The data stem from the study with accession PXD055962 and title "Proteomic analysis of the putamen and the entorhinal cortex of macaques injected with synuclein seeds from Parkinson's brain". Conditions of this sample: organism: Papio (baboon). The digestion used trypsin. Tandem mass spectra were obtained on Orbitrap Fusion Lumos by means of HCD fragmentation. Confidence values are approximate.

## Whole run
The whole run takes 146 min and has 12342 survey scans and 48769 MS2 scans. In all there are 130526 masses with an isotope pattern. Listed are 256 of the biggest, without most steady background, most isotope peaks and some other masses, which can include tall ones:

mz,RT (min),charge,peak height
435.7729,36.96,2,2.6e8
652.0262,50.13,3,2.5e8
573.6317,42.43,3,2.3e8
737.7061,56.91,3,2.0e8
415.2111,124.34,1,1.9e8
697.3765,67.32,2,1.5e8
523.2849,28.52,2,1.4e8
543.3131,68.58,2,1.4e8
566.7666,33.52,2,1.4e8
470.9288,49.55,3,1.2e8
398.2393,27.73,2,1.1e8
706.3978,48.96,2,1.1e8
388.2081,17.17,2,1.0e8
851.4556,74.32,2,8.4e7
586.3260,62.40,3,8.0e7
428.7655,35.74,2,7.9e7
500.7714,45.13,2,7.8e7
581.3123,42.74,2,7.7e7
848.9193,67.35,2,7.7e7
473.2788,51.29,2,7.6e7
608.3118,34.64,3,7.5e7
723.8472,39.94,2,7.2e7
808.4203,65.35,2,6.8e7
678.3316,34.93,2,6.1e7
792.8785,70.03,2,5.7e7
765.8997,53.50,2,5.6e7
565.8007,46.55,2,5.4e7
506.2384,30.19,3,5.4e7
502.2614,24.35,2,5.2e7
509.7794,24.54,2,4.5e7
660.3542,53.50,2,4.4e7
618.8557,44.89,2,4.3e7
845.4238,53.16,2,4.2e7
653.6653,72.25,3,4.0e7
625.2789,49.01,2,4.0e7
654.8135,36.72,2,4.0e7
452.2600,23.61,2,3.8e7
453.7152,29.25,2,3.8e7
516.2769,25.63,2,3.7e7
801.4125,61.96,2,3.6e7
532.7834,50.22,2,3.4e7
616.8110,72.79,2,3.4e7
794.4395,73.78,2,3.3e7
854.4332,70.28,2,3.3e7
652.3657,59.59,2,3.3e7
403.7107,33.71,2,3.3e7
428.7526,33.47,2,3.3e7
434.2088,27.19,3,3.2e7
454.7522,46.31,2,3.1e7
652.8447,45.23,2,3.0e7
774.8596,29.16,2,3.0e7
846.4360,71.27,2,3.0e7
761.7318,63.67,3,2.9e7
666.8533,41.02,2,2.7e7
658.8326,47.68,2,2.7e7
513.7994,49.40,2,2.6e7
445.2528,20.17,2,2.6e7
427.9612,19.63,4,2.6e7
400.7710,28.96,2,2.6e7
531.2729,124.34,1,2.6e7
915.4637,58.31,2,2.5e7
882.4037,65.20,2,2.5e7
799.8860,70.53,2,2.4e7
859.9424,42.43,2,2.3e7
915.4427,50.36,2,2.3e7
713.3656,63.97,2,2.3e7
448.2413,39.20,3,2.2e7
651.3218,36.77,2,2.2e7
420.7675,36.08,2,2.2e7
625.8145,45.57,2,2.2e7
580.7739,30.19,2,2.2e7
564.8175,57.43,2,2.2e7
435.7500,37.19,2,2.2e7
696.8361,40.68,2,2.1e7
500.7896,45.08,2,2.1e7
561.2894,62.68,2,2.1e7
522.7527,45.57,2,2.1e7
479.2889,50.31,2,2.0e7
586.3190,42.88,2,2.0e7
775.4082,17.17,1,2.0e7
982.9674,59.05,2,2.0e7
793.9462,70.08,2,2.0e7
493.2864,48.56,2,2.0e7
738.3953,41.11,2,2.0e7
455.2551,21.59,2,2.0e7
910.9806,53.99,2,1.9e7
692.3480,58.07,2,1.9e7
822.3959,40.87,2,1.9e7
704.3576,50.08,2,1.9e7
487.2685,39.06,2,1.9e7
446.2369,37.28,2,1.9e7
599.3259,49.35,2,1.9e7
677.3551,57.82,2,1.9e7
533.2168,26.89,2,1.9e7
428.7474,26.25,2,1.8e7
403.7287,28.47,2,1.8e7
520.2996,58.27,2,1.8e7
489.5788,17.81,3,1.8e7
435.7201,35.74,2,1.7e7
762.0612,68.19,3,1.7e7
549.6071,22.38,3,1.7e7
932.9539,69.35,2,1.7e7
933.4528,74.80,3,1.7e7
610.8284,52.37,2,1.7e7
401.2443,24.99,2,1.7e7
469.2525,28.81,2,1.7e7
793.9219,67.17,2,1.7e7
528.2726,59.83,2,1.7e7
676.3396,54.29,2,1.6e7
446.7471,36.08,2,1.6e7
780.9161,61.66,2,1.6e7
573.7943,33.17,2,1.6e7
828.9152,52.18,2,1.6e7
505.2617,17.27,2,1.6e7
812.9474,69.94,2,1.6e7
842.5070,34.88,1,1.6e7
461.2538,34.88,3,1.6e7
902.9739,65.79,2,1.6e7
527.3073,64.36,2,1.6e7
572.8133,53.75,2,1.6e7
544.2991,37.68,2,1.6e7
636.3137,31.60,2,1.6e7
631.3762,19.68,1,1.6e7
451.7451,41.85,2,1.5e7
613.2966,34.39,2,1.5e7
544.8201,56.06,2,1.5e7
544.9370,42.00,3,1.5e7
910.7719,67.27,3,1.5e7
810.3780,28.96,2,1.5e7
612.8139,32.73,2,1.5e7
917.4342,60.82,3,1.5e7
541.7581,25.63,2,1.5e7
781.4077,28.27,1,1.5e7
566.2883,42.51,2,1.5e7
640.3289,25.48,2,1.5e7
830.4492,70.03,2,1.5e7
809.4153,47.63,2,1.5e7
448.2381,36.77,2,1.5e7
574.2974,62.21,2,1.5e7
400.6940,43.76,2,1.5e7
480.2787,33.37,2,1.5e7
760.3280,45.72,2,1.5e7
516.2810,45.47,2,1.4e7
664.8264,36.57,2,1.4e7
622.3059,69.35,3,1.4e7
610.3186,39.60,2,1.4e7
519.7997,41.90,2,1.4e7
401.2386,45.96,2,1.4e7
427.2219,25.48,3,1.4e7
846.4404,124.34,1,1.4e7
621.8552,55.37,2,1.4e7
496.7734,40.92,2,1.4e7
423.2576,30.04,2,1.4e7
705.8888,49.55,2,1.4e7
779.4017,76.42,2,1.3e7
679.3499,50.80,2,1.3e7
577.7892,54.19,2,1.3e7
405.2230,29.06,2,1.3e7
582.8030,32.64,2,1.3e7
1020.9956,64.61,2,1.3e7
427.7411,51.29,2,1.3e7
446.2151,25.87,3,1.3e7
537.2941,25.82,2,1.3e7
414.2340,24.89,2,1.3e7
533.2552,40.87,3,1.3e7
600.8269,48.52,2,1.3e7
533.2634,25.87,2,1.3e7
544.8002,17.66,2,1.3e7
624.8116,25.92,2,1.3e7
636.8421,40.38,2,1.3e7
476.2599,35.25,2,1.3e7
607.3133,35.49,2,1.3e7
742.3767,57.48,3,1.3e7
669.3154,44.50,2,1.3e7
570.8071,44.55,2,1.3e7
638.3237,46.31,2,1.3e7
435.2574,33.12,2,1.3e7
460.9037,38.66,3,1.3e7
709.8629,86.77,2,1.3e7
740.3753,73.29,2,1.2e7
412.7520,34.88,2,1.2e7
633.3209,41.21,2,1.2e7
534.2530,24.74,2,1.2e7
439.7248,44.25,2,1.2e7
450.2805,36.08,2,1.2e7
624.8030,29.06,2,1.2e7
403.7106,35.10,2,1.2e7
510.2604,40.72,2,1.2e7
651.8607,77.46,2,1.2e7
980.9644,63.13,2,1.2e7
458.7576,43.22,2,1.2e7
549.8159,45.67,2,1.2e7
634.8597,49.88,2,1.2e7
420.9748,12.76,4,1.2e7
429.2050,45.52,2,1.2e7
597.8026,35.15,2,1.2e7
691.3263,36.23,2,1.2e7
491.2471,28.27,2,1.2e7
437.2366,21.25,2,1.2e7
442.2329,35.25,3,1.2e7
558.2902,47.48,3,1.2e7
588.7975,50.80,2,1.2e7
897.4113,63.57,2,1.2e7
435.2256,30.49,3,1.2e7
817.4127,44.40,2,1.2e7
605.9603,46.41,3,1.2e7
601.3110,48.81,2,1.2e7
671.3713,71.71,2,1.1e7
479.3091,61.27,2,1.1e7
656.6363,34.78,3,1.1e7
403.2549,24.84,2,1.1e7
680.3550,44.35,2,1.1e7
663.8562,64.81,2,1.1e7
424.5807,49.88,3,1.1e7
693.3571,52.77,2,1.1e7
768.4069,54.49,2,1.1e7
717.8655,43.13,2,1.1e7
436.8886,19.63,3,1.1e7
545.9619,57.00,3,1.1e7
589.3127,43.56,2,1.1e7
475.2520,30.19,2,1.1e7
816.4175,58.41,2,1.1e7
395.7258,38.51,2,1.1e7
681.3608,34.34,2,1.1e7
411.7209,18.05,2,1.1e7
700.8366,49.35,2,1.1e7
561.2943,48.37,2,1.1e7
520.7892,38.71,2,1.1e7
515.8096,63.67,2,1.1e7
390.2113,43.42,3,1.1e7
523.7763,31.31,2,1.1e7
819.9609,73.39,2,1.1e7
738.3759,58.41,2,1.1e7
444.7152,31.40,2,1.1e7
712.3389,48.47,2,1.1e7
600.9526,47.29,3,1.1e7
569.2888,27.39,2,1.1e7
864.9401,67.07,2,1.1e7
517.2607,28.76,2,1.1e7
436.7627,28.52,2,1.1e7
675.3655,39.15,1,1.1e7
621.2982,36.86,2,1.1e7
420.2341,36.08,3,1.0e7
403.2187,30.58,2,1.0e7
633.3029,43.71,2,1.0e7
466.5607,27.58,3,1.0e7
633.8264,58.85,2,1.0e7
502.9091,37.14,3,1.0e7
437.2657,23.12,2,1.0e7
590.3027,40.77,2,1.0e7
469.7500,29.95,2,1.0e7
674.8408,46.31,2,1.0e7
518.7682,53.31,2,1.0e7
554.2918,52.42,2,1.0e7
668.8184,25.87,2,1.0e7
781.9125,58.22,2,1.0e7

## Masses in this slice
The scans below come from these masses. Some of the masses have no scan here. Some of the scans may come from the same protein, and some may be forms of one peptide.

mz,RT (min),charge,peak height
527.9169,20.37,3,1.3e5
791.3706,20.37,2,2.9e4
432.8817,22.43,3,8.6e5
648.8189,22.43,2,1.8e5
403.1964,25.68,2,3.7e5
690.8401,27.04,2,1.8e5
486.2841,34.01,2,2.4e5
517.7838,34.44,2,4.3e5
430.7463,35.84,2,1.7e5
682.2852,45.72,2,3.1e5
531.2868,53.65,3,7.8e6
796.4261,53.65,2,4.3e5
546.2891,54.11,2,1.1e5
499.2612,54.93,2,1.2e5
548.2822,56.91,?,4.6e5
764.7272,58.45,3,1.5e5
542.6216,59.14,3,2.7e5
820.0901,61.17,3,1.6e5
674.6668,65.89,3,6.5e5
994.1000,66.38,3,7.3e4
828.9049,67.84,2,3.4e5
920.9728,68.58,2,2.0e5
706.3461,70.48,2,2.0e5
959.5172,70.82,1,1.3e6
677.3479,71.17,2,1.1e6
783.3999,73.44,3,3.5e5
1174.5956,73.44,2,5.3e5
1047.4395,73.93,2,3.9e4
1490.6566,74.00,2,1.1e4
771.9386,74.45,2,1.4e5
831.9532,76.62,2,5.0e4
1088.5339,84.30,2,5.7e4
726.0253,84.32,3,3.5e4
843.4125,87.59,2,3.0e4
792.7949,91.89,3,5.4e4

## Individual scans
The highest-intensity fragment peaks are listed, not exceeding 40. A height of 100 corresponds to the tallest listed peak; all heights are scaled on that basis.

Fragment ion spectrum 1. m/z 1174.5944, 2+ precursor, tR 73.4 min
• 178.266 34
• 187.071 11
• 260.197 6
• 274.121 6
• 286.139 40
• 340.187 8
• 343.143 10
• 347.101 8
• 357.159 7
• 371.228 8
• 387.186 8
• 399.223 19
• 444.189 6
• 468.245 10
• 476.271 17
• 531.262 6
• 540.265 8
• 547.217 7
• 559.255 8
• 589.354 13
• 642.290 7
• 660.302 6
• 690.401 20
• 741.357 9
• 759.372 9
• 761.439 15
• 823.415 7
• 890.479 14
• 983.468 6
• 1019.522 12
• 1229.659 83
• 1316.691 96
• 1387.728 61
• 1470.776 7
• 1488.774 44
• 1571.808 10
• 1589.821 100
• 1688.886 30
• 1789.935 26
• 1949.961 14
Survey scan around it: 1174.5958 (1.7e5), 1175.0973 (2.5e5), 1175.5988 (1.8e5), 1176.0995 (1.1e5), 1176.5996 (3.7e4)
Peak annotations: 260.197 is y2; 476.271 is y4; 589.354 is y5; 690.401 is y6; 761.439 is y7; 890.479 is y8; 1019.522 is y9; 1229.659 is y11; 1316.691 is y12; 1387.728 is y13; 1488.774 is y14; 1589.821 is y15; 1688.886 is y16; 1789.935 is y17; 1949.961 is y18; 187.071 is b2; 286.139 is b3; 399.223 is b4; 559.255 is b5; 660.302 is b6; 759.372 is b7; 371.228 is y3-H2O; 1470.776 is y14-H2O; 1571.808 is y15-H2O; 642.290 is b6-H2O; 741.357 is b7-H2O; 531.262 is a5; 274.121 is internal-LC(cam); 340.187 is internal-PLE; 540.265 is internal-PLEEA
Best hit: GEVLC(cam)TVTTASPLEEATLSELK (very strong, 99%)

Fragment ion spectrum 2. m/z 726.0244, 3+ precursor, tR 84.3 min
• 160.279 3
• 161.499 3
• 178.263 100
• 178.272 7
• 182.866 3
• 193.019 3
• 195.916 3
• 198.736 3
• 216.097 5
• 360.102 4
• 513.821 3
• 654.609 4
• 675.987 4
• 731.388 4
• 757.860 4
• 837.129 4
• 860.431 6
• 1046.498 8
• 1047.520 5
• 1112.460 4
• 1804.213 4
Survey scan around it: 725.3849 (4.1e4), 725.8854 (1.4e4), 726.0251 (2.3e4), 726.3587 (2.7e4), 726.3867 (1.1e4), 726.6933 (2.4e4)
Peak annotations: 731.388 is y6; 860.431 is y7; 1046.498 is y9; 216.097 is b2
Best hit: SQEPVTLDFLDAELENDIK (weak, 60%)

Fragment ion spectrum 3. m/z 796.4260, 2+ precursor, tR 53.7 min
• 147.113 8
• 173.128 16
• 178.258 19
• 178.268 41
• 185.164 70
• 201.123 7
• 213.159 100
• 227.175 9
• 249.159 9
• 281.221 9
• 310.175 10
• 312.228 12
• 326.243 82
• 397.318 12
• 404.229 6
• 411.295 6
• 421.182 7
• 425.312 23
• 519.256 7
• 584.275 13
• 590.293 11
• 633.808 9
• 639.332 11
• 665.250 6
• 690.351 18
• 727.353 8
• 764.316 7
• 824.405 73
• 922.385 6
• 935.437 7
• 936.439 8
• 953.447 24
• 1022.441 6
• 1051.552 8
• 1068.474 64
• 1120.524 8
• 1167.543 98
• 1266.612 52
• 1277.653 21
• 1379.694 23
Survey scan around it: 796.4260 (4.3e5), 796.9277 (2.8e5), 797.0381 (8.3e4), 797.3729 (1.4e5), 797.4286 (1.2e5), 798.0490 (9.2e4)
Peak annotations: 147.113 is y1; 404.229 is y3; 519.256 is y4; 590.293 is y5; 727.353 is y6; 824.405 is y7; 953.447 is y8; 1068.474 is y9; 1167.543 is y10; 584.275 is y10++; 1266.612 is y11; 633.808 is y11++; 1379.694 is y12; 690.351 is y12++; 213.159 is b2; 326.243 is b3; 425.312 is b4; 201.123 is y2-NH3; 935.437 is y8-H2O; 185.164 is a2; 397.318 is a4; 227.175 is internal-LL; 312.228 is internal-LVV; 421.182 is internal-PHAD; 936.439 is y8-H2O 13C
Best hit: VLLVVDEPHADWAK (very strong, 99%)

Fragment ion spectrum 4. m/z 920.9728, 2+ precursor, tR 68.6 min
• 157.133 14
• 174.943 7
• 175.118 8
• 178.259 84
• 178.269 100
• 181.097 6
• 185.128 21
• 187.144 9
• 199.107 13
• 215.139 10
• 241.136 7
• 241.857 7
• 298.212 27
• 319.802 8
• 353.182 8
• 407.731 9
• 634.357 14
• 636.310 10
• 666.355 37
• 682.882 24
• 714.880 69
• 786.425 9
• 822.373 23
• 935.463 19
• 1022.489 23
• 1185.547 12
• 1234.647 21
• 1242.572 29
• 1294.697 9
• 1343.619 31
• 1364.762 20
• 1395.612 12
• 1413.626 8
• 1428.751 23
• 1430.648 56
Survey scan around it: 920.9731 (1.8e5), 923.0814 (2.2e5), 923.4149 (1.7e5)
Peak annotations: 175.118 is y1; 636.310 is y5; 822.373 is y7; 935.463 is y8; 1022.489 is y9; 1185.547 is y10; 1242.572 is y11; 1343.619 is y12; 1430.648 is y13; 185.128 is b2; 298.212 is b3; 1413.626 is y13-NH3; 157.133 is a2
Best hit: ALLISTGYSLGEAEFNR (very strong, 99%)

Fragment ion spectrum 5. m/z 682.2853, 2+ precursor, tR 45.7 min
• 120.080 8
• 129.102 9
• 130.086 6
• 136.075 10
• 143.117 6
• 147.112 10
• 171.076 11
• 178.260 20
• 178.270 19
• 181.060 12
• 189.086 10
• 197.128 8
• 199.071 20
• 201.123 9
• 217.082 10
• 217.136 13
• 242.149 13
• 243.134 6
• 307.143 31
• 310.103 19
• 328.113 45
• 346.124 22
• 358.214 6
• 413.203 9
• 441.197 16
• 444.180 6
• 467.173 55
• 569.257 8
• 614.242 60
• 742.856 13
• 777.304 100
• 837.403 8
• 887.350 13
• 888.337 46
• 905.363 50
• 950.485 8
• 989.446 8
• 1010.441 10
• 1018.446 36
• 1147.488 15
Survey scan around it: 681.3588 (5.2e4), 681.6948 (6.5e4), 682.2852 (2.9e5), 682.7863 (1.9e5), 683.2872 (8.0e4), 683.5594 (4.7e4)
Peak annotations: 147.112 is y1; 307.143 is y2; 467.173 is y3; 614.242 is y4; 777.304 is y5; 905.363 is y6; 1018.446 is y7; 1147.488 is y8; 217.082 is b2; 346.124 is b3; 129.102 is y1-H2O; 130.086 is y1-NH3; 888.337 is y6-NH3; 199.071 is b2-H2O; 328.113 is b3-H2O; 441.197 is b4-H2O; 569.257 is b5-H2O; 189.086 is a2; 242.149 is internal-LQ; 243.134 is internal-EL; 120.080 is immonium F; 136.075 is immonium Y
Best hit: ESELQYFC(cam)C(cam)K (very strong, 99%)

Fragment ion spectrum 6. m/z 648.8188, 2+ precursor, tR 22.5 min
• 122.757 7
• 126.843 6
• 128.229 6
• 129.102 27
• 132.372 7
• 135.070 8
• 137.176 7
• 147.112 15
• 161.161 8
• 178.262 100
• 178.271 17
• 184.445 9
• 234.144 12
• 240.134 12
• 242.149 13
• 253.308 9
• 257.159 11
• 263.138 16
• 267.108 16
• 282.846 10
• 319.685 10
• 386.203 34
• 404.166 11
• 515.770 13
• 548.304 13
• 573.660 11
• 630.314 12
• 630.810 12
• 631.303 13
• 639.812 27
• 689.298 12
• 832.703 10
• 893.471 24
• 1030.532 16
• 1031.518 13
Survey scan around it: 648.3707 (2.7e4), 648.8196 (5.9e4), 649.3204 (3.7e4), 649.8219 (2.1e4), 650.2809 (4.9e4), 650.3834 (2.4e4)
Peak annotations: 147.112 is y1; 234.144 is y2; 893.471 is y8; 1030.532 is y9; 515.770 is y9++; 267.108 is b2; 404.166 is b3; 129.102 is y1-H2O; 639.812 is prec-H2O++
Best hit: EHHTTGLTWSK (strong, 90%)

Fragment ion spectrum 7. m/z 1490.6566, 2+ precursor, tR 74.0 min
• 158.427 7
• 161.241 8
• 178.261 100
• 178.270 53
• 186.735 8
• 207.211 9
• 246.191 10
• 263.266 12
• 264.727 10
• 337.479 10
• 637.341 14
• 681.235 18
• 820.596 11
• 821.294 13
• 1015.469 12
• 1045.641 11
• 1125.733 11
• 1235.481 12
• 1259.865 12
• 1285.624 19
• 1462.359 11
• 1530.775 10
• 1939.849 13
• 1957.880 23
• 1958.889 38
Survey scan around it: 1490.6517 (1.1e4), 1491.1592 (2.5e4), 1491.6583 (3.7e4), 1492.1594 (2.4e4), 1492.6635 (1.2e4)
Peak annotations: 637.341 is y5; 1285.624 is y10; 1957.880 is y16; 681.235 is b6; 1939.849 is y16-H2O; 821.294 is b8-H2O; 1958.889 is y16 13C
Best hit: (ac)-SGSYDEASLAPEETTDSFWEVGNYKR (weak, 60%)

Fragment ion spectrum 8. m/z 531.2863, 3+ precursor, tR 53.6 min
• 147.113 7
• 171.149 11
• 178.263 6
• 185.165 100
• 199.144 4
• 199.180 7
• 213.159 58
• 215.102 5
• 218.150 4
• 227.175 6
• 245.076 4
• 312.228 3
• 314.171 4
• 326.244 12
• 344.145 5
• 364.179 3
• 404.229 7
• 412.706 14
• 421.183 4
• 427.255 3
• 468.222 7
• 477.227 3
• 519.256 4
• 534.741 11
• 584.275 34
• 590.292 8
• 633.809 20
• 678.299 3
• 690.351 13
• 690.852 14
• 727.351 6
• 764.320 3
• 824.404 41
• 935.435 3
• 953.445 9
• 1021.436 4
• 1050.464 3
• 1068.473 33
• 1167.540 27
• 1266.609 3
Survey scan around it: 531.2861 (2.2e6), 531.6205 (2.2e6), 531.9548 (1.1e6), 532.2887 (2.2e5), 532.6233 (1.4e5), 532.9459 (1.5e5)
Same neutral mass as scan 3, in a different charge state and at about the same time. The peaks in common include scan 3's y7, y8, y9, y10, y10++, y11, y11++ and y12++.
Peak annotations: 147.113 is y1; 218.150 is y2; 404.229 is y3; 519.256 is y4; 590.292 is y5; 727.351 is y6; 364.179 is y6++; 824.404 is y7; 412.706 is y7++; 953.445 is y8; 477.227 is y8++; 1068.473 is y9; 534.741 is y9++; 1167.540 is y10; 584.275 is y10++; 1266.609 is y11; 633.809 is y11++; 690.351 is y12++; 213.159 is b2; 326.244 is b3; 935.435 is y8-H2O; 468.222 is y8-H2O++; 1050.464 is y9-H2O; 185.165 is a2; 171.149 is internal-VV-CO; 199.144 is internal-VV; 199.180 is internal-LL-CO; 215.102 is internal-VD; 227.175 is internal-LL; 245.076 is internal-DE; 312.228 is internal-LVV; 314.171 is internal-VVD; 344.145 is internal-VDE; 421.183 is internal-PHAD; 427.255 is internal-LVVD; 678.299 is internal-PHADWA; 690.852 is y12++ 13C
Best hit: VLLVVDEPHADWAK (very strong, 99%)

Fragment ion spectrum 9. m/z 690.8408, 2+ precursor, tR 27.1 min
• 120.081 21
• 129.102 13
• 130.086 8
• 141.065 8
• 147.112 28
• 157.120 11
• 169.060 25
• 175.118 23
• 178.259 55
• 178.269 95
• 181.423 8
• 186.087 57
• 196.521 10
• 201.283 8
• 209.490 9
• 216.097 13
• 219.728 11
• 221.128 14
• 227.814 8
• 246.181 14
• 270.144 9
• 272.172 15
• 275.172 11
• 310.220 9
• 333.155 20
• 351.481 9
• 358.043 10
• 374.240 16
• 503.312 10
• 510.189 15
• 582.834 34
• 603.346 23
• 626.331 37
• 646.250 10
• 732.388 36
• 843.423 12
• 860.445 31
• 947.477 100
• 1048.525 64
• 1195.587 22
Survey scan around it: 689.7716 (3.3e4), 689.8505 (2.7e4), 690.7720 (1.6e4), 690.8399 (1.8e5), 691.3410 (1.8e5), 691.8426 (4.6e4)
Peak annotations: 147.112 is y1; 246.181 is y2; 374.240 is y4; 603.346 is y6; 732.388 is y7; 860.445 is y8; 947.477 is y9; 1048.525 is y10; 1195.587 is y11; 186.087 is b2; 333.155 is b3; 129.102 is y1-H2O; 130.086 is y1-NH3; 843.423 is y8-NH3; 169.060 is b2-NH3; 216.097 is internal-SQ; 120.081 is immonium F
Best hit: ANFTSQETQGAVK (very strong, 99%)

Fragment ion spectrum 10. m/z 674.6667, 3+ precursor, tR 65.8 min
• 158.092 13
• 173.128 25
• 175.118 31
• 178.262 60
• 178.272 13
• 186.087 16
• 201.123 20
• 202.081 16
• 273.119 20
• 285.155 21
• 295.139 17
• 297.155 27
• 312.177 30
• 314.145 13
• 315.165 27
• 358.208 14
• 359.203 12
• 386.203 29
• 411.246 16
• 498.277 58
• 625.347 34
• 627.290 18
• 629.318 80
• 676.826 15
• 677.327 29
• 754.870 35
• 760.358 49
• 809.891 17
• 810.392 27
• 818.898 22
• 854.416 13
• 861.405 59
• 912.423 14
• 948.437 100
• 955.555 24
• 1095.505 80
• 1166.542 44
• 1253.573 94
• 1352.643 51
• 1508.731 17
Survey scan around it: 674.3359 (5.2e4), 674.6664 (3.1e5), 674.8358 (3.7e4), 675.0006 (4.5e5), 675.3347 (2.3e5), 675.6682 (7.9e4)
Peak annotations: 175.118 is y1; 312.177 is y2; 411.246 is y3; 498.277 is y4; 629.318 is y5; 760.358 is y6; 861.405 is y7; 948.437 is y8; 1095.505 is y9; 1166.542 is y10; 1253.573 is y11; 627.290 is y11++; 1352.643 is y12; 676.826 is y12++; 1508.731 is y14; 754.870 is y14++; 818.898 is y15++; 854.416 is y16++; 201.123 is b2; 315.165 is b3; 386.203 is b4; 158.092 is y1-NH3; 809.891 is y15-H2O++; 810.392 is y15-NH3++; 297.155 is b3-H2O; 173.128 is a2; 358.208 is a4; 186.087 is internal-NA; 202.081 is internal-SN; 273.119 is internal-SNA; 285.155 is internal-QGV; 314.145 is internal-NAQ
Best hit: LSNAQGVVSAFSTMMSVHR (very strong, 99%)

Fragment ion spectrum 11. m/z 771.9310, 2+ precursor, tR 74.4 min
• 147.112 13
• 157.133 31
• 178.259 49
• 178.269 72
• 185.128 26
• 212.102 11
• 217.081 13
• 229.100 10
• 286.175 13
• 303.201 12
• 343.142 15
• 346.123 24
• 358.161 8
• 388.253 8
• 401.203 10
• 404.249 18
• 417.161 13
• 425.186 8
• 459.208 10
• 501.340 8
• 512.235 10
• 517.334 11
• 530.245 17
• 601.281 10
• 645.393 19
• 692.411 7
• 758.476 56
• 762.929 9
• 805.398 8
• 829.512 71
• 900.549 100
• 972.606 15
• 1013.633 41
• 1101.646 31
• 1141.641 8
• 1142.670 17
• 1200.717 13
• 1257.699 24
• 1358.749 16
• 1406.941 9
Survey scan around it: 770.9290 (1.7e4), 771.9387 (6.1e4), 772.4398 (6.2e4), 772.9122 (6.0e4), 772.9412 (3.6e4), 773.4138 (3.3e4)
Peak annotations: 147.112 is y1; 388.253 is y3; 501.340 is y4; 758.476 is y7; 972.606 is y9; 1101.646 is y10; 1200.717 is y11; 212.102 is b2; 343.142 is b3; 425.186 is b4-NH3; 762.929 is prec-H2O++; 401.203 is internal-ETLG
Best hit: NPMVETLGTVLQLK (very strong, 99%)

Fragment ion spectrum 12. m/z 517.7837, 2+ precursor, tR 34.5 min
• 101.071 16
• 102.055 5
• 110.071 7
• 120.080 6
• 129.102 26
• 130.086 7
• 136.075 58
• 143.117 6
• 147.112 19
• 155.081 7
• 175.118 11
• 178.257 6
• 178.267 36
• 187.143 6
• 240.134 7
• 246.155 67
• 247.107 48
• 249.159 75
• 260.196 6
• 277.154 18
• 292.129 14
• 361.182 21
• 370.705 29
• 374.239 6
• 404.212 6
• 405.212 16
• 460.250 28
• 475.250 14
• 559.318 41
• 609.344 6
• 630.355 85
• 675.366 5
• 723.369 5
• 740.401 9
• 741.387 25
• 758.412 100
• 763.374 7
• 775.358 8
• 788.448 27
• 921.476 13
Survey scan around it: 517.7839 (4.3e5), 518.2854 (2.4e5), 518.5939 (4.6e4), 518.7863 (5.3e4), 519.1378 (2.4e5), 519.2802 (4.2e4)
Peak annotations: 175.118 is y1; 246.155 is y2; 361.182 is y3; 460.250 is y4; 559.318 is y5; 630.355 is y6; 758.412 is y7; 921.476 is y8; 277.154 is b2; 405.212 is b3; 740.401 is y7-H2O; 741.387 is y7-NH3; 370.705 is y7-H2O++; 249.159 is a2; 292.129 is internal-YQ; 101.071 is immonium Q; 136.075 is immonium Y
Best hit: LYQAVVDAR (very strong, 99%)

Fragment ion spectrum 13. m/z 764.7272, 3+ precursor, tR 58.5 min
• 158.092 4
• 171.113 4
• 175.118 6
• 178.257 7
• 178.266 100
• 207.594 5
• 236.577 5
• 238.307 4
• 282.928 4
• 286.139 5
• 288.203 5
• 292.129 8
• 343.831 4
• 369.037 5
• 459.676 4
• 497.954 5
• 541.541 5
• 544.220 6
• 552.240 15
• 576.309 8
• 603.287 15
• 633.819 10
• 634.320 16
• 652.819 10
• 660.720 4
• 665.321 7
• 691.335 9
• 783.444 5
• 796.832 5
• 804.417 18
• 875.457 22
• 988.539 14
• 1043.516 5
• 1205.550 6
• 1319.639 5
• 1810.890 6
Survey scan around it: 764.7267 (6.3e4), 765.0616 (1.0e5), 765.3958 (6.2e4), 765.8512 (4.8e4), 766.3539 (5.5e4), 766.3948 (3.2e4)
Peak annotations: 175.118 is y1; 576.309 is y5; 691.335 is y6; 804.417 is y7; 875.457 is y8; 988.539 is y9; 292.129 is b2; 603.287 is b10++; 652.819 is b11++; 158.092 is y1-NH3; 286.139 is internal-DAV
Best hit: YQLEKEDAVEVLAIDNTSVR (strong, 90%)

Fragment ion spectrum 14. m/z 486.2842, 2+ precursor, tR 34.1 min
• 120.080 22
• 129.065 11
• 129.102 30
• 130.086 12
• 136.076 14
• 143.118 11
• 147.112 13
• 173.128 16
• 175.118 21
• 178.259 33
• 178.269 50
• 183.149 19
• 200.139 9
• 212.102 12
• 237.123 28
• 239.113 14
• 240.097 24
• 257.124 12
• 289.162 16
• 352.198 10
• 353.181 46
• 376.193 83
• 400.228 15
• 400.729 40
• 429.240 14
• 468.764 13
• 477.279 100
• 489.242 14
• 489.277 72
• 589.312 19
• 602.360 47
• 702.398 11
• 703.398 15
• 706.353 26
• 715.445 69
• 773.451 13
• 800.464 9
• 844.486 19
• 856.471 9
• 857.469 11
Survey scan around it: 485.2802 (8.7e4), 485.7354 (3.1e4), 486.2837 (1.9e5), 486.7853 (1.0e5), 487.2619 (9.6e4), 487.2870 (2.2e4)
Peak annotations: 175.118 is y1; 289.162 is y3; 376.193 is y4; 489.277 is y5; 602.360 is y6; 715.445 is y7; 257.124 is b2; 239.113 is b2-H2O; 240.097 is b2-NH3; 352.198 is b3-H2O; 353.181 is b3-NH3; 477.279 is prec-H2O++
Best hit: QQLLISGGR (very strong, 99%)

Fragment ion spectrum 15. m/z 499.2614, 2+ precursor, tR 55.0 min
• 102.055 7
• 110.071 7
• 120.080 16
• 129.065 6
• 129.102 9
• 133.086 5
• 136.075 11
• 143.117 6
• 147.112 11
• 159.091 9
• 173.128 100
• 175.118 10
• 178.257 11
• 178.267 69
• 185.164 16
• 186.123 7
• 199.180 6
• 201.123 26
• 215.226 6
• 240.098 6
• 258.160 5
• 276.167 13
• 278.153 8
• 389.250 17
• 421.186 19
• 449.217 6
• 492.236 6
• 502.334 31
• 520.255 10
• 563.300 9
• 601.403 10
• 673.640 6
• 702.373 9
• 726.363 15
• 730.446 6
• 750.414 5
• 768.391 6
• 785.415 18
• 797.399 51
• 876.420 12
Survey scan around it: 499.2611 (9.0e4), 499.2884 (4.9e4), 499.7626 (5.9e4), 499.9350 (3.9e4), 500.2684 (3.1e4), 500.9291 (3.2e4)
Peak annotations: 147.112 is y1; 278.153 is y2; 563.300 is y4; 726.363 is y5; 797.399 is y6; 201.123 is b2; 129.102 is y1-H2O; 173.128 is a2; 421.186 is internal-AYW; 449.217 is internal-YWV; 520.255 is internal-AYWV; 136.075 is immonium Y; 159.091 is immonium W
Best hit: SLAYWVMK (very strong, 99%)

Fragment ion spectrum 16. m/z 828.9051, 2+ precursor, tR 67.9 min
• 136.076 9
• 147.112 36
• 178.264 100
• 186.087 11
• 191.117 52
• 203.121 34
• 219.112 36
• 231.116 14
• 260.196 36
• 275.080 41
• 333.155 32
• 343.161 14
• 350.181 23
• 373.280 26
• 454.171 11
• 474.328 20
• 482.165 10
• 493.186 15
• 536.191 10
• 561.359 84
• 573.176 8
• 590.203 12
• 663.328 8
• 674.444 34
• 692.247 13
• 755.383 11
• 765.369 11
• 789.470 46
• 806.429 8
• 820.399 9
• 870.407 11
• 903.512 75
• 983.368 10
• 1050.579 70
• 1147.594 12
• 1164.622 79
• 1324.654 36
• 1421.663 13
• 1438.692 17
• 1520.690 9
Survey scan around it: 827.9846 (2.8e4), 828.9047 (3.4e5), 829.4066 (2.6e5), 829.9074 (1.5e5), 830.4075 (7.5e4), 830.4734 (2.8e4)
Peak annotations: 147.112 is y1; 260.196 is y2; 373.280 is y3; 474.328 is y4; 561.359 is y5; 674.444 is y6; 789.470 is y7; 903.512 is y8; 1050.579 is y9; 1164.622 is y10; 1324.654 is y11; 1438.692 is y12; 219.112 is b2; 333.155 is b3; 493.186 is b4; 983.368 is b8; 1147.594 is y10-NH3; 1421.663 is y12-NH3; 590.203 is b5-NH3; 191.117 is a2; 820.399 is prec-NH3++; 186.087 is internal-AN; 275.080 is internal-NC(cam); 343.161 is internal-NDI; 536.191 is internal-NC(cam)NF
Best hit: FANC(cam)NFNDISTLLK (very strong, 99%)

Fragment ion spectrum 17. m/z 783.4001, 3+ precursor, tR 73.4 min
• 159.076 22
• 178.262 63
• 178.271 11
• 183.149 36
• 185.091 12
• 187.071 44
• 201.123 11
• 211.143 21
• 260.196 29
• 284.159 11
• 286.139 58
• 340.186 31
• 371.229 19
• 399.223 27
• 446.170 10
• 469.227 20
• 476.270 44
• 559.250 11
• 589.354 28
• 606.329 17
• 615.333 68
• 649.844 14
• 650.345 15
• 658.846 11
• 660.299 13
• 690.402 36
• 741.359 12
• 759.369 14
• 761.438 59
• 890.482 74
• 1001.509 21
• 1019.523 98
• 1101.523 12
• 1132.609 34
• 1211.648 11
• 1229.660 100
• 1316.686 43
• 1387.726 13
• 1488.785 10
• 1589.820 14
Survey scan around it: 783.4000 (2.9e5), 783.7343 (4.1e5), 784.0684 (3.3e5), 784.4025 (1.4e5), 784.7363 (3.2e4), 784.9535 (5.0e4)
The same neutral mass as scan 1, at another charge and at about the same time. Shared peaks include scan 1's y7, y8, y9, y11, y12, y13, y14 and y15.
Peak annotations: 260.196 is y2; 476.270 is y4; 589.354 is y5; 690.402 is y6; 761.438 is y7; 890.482 is y8; 1019.523 is y9; 1132.609 is y10; 1229.660 is y11; 615.333 is y11++; 1316.686 is y12; 658.846 is y12++; 1387.726 is y13; 1488.785 is y14; 1589.820 is y15; 187.071 is b2; 286.139 is b3; 399.223 is b4; 559.250 is b5; 660.299 is b6; 759.369 is b7; 371.229 is y3-H2O; 1001.509 is y9-H2O; 1211.648 is y11-H2O; 606.329 is y11-H2O++; 649.844 is y12-H2O++; 741.359 is b7-H2O; 1101.523 is b11-H2O; 159.076 is a2; 183.149 is internal-PL-CO; 185.091 is internal-SP; 201.123 is internal-TV; 211.143 is internal-PL; 340.186 is internal-PLE; 469.227 is internal-PLEE; 650.345 is y12-H2O++ 13C
Best hit: GEVLC(cam)TVTTASPLEEATLSELK (very strong, 99%)

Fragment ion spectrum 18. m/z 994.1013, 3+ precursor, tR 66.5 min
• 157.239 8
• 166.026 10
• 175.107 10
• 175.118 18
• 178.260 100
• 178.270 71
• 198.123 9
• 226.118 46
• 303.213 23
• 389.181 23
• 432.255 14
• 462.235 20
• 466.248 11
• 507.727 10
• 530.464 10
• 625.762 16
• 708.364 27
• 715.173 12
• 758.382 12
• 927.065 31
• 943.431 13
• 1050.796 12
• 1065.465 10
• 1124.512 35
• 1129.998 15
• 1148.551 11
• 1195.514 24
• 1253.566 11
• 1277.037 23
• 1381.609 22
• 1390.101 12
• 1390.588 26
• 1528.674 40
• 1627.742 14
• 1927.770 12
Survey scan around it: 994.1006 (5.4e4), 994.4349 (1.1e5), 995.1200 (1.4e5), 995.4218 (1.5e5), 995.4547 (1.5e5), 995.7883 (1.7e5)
Peak annotations: 175.118 is y1; 303.213 is y2; 432.255 is y3; 708.364 is y5; 1124.512 is y8; 1381.609 is y10; 1528.674 is y11; 1627.742 is y12; 1065.465 is y16++; 1129.998 is y17++; 1195.514 is y18++; 1277.037 is y19++; 175.107 is a2; 389.181 is internal-PQY
Best hit: TTPQYMENMEQVFEQC(cam)QQFEEKR (very strong, 99%)

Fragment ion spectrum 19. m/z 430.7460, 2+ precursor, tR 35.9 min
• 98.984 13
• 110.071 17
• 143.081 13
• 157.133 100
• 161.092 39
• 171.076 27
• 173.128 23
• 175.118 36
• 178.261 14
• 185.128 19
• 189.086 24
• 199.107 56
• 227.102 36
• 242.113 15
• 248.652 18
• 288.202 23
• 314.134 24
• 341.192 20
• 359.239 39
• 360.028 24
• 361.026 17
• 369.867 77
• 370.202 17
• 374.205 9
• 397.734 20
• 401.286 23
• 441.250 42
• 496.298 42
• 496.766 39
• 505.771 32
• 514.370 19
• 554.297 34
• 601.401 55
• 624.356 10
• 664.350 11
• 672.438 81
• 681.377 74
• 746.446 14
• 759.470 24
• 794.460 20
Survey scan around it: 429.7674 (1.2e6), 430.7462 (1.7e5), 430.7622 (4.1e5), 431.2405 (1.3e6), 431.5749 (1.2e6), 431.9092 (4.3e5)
Peak annotations: -
Best hit: unknown
Several fragments fit a peptide of similar m/z: TSASIILR, charge 2, m/z 430.76; its peaks: 175.118 is y1; 189.086 is b2; 288.202 is y2; 401.286 is y3; 514.370 is y4; 601.401 is y5; 672.438 is y6; 759.470 is y7

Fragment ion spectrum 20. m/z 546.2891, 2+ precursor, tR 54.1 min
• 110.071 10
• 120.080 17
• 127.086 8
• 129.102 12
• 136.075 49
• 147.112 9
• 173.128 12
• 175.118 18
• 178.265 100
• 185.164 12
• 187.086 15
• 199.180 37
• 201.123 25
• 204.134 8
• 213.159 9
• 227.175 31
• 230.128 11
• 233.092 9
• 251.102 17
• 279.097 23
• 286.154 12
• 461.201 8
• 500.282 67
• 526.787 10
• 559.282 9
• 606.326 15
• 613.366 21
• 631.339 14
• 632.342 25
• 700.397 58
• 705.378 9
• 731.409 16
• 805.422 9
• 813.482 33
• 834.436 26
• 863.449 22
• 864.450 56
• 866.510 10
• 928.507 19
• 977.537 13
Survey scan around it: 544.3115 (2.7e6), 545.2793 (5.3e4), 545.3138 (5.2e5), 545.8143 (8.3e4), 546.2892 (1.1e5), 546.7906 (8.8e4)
Peak annotations: 175.118 is y1; 500.282 is y4; 613.366 is y5; 700.397 is y6; 813.482 is y7; 928.507 is y8; 279.097 is b2; 286.154 is y2-H2O; 461.201 is b4-H2O; 251.102 is a2; 136.075 is immonium Y
Best hit: YDLSLPVER (very strong, 99%)

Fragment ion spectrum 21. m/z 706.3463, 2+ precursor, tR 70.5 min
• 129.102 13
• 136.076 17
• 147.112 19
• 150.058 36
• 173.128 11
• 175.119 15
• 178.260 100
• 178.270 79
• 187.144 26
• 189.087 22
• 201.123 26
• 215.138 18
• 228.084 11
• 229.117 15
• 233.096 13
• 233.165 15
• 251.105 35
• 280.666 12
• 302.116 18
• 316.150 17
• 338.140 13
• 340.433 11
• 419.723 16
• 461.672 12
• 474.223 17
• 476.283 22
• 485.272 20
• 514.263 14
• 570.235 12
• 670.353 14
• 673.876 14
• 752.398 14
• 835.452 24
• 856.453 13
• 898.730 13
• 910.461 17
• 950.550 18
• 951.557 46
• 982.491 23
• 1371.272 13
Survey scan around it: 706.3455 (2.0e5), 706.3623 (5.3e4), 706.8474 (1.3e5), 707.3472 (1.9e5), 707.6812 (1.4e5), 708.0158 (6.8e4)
Compared with scan 10, this peptide measures about 610.30 Da lighter. Recurring here: scan 10's b2. Shifted by that mass: that scan's y6 to 150.058 (y1 here), y7 to 251.105 (y2 here), y8 to 338.140 (y3 here).
Peak annotations: 150.058 is y1; 251.105 is y2; 338.140 is y3; 201.123 is b2; 514.263 is b5; 670.353 is b7; 856.453 is b9; 233.096 is y2-H2O; 752.398 is b8-NH3; 910.461 is b10-NH3; 173.128 is a2
Best hit: LSNAQGVVSAFSTM (very strong, 99%)

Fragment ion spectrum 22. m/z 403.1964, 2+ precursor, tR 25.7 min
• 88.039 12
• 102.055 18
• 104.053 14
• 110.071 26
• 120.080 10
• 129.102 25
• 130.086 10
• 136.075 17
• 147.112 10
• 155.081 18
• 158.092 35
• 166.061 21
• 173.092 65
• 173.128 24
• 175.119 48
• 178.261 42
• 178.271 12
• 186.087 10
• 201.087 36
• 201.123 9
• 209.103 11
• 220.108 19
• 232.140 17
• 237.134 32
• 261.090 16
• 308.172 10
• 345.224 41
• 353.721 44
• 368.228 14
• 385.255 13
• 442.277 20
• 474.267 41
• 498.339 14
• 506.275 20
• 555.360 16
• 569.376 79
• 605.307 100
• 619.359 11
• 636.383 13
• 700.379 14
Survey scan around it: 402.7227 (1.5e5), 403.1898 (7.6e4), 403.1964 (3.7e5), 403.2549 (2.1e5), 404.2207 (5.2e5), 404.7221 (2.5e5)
Peak annotations: 175.119 is y1; 232.140 is y2; 345.224 is y3; 474.267 is y4; 605.307 is y5; 201.087 is b2; 158.092 is y1-NH3; 173.092 is a2; 102.055 is immonium E; 104.053 is immonium M
Best hit: AEMEIGR (very strong, 99%)
Probably mixed in: VHAIPLR, charge 2, m/z 403.25; its peaks: 237.134 is b2; 308.172 is b3; 385.255 is y3; 498.339 is y4; 569.376 is y5

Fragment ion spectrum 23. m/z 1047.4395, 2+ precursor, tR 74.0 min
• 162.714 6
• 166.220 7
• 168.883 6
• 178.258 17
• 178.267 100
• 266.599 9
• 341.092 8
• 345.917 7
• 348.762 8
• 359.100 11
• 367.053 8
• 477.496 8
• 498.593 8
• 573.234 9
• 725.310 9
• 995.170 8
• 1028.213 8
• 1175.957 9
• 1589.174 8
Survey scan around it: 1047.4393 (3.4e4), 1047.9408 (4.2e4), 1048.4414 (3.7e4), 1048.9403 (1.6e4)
Peak annotations: 725.310 is y6; 359.100 is b3; 573.234 is b5; 341.092 is b3-H2O
Best hit: (pyro)-QSC(cam)ITEQTQYFFDNDSK (weak, 60%)

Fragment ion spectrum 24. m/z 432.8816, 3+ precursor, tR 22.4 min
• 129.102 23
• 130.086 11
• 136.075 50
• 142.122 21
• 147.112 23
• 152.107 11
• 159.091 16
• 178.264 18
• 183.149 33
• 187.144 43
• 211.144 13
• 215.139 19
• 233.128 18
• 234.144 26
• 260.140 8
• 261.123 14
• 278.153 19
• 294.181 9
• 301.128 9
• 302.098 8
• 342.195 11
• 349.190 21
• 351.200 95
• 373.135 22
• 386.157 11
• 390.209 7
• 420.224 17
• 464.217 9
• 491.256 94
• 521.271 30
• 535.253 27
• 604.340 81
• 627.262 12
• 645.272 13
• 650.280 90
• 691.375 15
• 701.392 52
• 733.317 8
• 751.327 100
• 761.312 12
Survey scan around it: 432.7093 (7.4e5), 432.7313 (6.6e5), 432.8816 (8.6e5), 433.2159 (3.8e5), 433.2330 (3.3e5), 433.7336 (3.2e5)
Peak annotations: 147.112 is y1; 234.144 is y2; 420.224 is y3; 521.271 is y4; 691.375 is y6; 129.102 is y1-H2O; 130.086 is y1-NH3; 386.157 is b3-H2O; 645.272 is b6-H2O; 159.091 is immonium W
Best hit: EHHTTGLTWSK (strong, 90%)
Probably mixed in: LTDADAMK, charge 2, m/z 432.71; its peaks: 215.139 is b2; 278.153 is y2; 349.190 is y3; 464.217 is y4; 535.253 is y5; 650.280 is y6; 751.327 is y7

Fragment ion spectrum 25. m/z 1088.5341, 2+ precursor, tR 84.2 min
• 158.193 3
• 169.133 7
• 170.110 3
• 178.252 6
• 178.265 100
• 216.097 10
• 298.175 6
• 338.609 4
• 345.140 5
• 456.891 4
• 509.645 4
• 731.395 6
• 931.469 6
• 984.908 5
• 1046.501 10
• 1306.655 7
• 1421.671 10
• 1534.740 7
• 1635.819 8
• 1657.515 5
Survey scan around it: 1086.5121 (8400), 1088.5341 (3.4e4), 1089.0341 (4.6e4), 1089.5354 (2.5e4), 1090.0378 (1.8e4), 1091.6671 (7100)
Peak annotations: 731.395 is y6; 931.469 is y8; 1046.501 is y9; 1306.655 is y11; 1421.671 is y12; 1534.740 is y13; 1635.819 is y14; 216.097 is b2; 345.140 is b3; 298.175 is internal-PVT
Best hit: SQEPVTLDFLDAELENDIK (very strong, 99%)

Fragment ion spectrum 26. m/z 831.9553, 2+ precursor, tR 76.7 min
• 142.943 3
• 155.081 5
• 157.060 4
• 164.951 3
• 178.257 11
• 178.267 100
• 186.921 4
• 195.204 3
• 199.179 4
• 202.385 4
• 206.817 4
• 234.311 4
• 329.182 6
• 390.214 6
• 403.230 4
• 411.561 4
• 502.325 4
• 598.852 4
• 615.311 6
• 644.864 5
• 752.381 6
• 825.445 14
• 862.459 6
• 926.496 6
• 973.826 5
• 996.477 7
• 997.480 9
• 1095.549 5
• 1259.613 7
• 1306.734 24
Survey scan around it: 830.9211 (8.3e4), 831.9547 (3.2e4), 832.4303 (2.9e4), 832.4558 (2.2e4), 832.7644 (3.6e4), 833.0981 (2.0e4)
Peak annotations: 403.230 is y3; 615.311 is y5; 825.445 is y7; 926.496 is y8; 1306.734 is y12; 644.864 is y12-H2O++
Best hit: EAGVPGLLTPLPDLDR (strong, 90%)

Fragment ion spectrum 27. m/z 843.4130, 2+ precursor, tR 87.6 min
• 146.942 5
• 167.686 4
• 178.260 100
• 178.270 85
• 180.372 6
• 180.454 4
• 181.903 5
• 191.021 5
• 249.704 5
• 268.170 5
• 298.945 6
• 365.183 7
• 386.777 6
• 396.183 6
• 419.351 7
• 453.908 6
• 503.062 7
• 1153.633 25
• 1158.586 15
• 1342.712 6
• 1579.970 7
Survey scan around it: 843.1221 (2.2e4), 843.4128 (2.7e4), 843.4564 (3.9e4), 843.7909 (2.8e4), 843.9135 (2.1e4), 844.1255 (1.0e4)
Peak annotations: 365.183 is y3; 1158.586 is y10; 1342.712 is y12
Best hit: NNDALDAALFYLSMK (weak, 60%)

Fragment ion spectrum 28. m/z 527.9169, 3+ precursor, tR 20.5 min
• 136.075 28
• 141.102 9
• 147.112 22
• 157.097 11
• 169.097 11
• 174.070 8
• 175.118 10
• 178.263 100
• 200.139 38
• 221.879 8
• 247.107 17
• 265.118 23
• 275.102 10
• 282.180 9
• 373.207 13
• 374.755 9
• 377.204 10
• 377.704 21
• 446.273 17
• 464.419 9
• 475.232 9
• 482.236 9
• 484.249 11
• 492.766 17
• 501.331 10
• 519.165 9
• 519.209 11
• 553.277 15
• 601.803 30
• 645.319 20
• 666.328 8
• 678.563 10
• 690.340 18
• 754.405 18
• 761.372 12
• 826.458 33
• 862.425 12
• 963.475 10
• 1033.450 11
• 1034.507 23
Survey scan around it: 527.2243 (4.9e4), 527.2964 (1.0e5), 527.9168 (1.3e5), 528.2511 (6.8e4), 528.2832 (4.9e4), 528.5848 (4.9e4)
Peak annotations: 147.112 is y1; 446.273 is y5; 690.340 is y7; 761.372 is y8; 862.425 is y9; 963.475 is y10; 482.236 is y10++; 1034.507 is y11; 553.277 is y12++; 601.803 is y13++; 645.319 is y14++; 275.102 is b2-H2O; 265.118 is a2; 136.075 is immonium Y
Best hit: EYSPAATTAEN(deam)GGGKK (very strong, 98%)

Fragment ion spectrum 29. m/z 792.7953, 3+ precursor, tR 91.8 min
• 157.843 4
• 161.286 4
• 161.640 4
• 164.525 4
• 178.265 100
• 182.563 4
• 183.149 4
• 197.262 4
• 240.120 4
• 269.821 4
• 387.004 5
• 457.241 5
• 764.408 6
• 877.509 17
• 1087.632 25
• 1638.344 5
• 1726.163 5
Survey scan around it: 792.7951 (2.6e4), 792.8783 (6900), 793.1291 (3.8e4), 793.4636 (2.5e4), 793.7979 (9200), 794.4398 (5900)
Peak annotations: 764.408 is y8; 1087.632 is y11; 457.241 is b4; 877.509 is b8
Best hit: QLQSPLPLPTTLPLLSASIASTK (weak, 60%)

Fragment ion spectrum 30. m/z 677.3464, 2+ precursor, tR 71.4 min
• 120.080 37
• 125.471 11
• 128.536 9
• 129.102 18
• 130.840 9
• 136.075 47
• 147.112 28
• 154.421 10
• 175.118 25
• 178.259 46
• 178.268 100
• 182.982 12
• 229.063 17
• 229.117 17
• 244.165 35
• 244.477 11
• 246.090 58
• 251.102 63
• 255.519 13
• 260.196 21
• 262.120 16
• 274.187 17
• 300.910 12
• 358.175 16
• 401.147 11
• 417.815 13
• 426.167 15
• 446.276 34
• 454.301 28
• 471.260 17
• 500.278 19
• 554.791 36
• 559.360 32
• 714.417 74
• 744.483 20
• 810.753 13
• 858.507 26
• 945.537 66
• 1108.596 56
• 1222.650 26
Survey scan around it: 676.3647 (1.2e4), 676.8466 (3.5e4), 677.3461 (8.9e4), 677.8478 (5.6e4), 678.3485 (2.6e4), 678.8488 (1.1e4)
Peak annotations: 147.112 is y1; 260.196 is y2; 446.276 is y3; 559.360 is y4; 858.507 is y7; 945.537 is y8; 1108.596 is y9; 1222.650 is y10; 246.090 is b2; 129.102 is y1-H2O; 229.063 is b2-NH3; 136.075 is immonium Y
Best hit: MNYSDAIIWLK (very strong, 99%)

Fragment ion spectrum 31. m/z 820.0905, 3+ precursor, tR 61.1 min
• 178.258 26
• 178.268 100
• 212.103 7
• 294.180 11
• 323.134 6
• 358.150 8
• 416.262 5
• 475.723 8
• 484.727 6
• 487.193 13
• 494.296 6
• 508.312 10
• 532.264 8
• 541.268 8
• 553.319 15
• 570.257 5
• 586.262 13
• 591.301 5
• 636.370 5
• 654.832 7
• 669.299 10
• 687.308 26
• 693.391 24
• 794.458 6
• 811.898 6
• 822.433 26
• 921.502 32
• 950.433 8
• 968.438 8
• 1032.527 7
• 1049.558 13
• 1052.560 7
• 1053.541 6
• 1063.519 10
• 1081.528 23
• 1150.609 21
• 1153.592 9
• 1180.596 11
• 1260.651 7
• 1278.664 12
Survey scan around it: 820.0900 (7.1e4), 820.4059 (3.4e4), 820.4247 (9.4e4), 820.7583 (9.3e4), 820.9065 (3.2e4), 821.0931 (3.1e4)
Peak annotations: 294.180 is y2; 508.312 is y4; 636.370 is y6; 693.391 is y7; 822.433 is y8; 921.502 is y9; 1049.558 is y10; 1150.609 is y11; 1278.664 is y12; 358.150 is b3; 487.193 is b4; 586.262 is b5; 687.308 is b6; 968.438 is b9; 484.727 is b9++; 1081.528 is b10; 541.268 is b10++; 1180.596 is b11; 654.832 is b12++; 1032.527 is y10-NH3; 1260.651 is y12-H2O; 669.299 is b6-H2O; 950.433 is b9-H2O; 475.723 is b9-H2O++; 1063.519 is b10-H2O; 532.264 is b10-H2O++; 494.296 is internal-PPSLV
Best hit: GYHEVTPPSLVQTQVEGGATLFK (very strong, 99%)

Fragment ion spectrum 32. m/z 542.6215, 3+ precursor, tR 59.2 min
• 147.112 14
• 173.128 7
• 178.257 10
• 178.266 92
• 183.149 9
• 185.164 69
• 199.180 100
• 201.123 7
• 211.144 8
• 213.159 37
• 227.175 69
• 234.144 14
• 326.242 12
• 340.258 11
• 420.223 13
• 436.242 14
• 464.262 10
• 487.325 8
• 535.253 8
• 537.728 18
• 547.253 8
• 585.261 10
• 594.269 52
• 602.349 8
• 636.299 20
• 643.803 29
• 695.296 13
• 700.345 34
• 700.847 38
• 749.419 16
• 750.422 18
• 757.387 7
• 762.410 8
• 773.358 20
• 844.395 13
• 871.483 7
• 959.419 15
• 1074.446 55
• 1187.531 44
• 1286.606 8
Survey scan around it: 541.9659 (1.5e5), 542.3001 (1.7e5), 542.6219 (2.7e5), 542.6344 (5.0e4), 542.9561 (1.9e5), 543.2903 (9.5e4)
Peak annotations: 147.112 is y1; 234.144 is y2; 420.223 is y3; 535.253 is y4; 636.299 is y5; 773.358 is y6; 844.395 is y7; 959.419 is y8; 1074.446 is y9; 537.728 is y9++; 1187.531 is y10; 594.269 is y10++; 1286.606 is y11; 643.803 is y11++; 700.345 is y12++; 227.175 is b2; 340.258 is b3; 585.261 is y10-H2O++; 199.180 is a2; 185.164 is internal-LV-CO; 213.159 is internal-LV; 326.242 is internal-LLV; 700.847 is y12++ 13C
Best hit: ILLVIDDAHTDWSK (very strong, 99%)

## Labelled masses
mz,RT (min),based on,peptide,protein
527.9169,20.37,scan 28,EYSPAATTAEN(deam)GGGKK,ATP1A2
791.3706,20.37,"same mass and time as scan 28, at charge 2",EYSPAATTAEN(deam)GGGKK,ATP1A2
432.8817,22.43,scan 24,EHHTTGLTWSK,CAP2
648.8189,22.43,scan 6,EHHTTGLTWSK,CAP2
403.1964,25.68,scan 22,AEMEIGR,GPM6B
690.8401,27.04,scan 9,ANFTSQETQGAVK,BCAS1
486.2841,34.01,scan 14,QQLLISGGR,RAVE complex protein Rav1 C-terminal domain-containing protein (A0A8I5NC54)
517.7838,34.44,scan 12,LYQAVVDAR,RAVE complex protein Rav1 C-terminal domain-containing protein (A0A8I5NC54)
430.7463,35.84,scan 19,unknown,-
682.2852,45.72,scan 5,ESELQYFC(cam)C(cam)K,CD59
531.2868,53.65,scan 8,VLLVVDEPHADWAK,SYN2
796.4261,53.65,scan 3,VLLVVDEPHADWAK,SYN2
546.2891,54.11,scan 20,YDLSLPVER,D2HGDH
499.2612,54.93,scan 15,SLAYWVMK,RAVE complex protein Rav1 C-terminal domain-containing protein (A0A8I5NC54)
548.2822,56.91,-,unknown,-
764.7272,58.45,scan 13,YQLEKEDAVEVLAIDNTSVR,MMUT
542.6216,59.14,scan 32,ILLVIDDAHTDWSK,SYN3
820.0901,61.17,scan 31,GYHEVTPPSLVQTQVEGGATLFK,NARS1
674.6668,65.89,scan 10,LSNAQGVVSAFSTMMSVHR,"ATP synthase peripheral stalk subunit OSCP, mitochondrial (A0A096NJ86)"
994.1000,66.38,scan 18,TTPQYMENMEQVFEQC(cam)QQFEEKR,PACSIN1
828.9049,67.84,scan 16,FANC(cam)NFNDISTLLK,CD59
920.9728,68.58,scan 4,ALLISTGYSLGEAEFNR,ACTN4
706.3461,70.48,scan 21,LSNAQGVVSAFSTM,"ATP synthase peripheral stalk subunit OSCP, mitochondrial (A0A096NJ86)"
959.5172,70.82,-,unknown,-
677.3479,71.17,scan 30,MNYSDAIIWLK,NARS1
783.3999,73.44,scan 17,GEVLC(cam)TVTTASPLEEATLSELK,"ATP synthase peripheral stalk subunit OSCP, mitochondrial (A0A096NJ86)"
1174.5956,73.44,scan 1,GEVLC(cam)TVTTASPLEEATLSELK,"ATP synthase peripheral stalk subunit OSCP, mitochondrial (A0A096NJ86)"
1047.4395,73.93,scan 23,(pyro)-QSC(cam)ITEQTQYFFDNDSK (uncertain),"CACNA2D1, if the peptide is right"
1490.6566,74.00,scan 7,(ac)-SGSYDEASLAPEETTDSFWEVGNYKR (uncertain),"PACSIN1, if the peptide is right"
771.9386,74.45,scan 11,NPMVETLGTVLQLK,PTPN11
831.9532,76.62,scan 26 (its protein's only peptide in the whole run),EAGVPGLLTPLPDLDR,DPH2 (rests on one peptide)
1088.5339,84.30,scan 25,SQEPVTLDFLDAELENDIK,CACNA2D1
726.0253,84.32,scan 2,SQEPVTLDFLDAELENDIK (uncertain),"CACNA2D1, if the peptide is right"
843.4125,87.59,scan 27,NNDALDAALFYLSMK (uncertain),"RAVE complex protein Rav1 C-terminal domain-containing protein (A0A8I5NC54), if the peptide is right"
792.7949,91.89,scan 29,QLQSPLPLPTTLPLLSASIASTK (uncertain),"RAVE complex protein Rav1 C-terminal domain-containing protein (A0A8I5NC54), if the peptide is right"

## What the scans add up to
- Scans 1, 10, 17 and 21: 3 peptides of ATP synthase peripheral stalk subunit OSCP, mitochondrial (A0A096NJ86, Papio anubis). These scans cover residues 118-158 of its 213 residues.
- Scans 5 and 16: 2 peptides of CD59 glycoprotein (CD59, A0A8I5NBS6, Papio anubis). These scans cover residues 67-90 of its 128 residues.
- Scans 12, 14 and 15: 3 peptides of RAVE complex protein Rav1 C-terminal domain-containing protein (A0A8I5NC54, Papio anubis). These scans cover residues 792-800, 1799-1806 and 2934-2942 of its 3058 residues. Scans 27 and 29 may belong here too.
- Scans 30 and 31: 2 peptides of Asparagine--tRNA ligase, cytoplasmic (NARS1, A0A2I3LUD7, Papio anubis). These scans cover residues 274-296 and 401-411 of its 558 residues.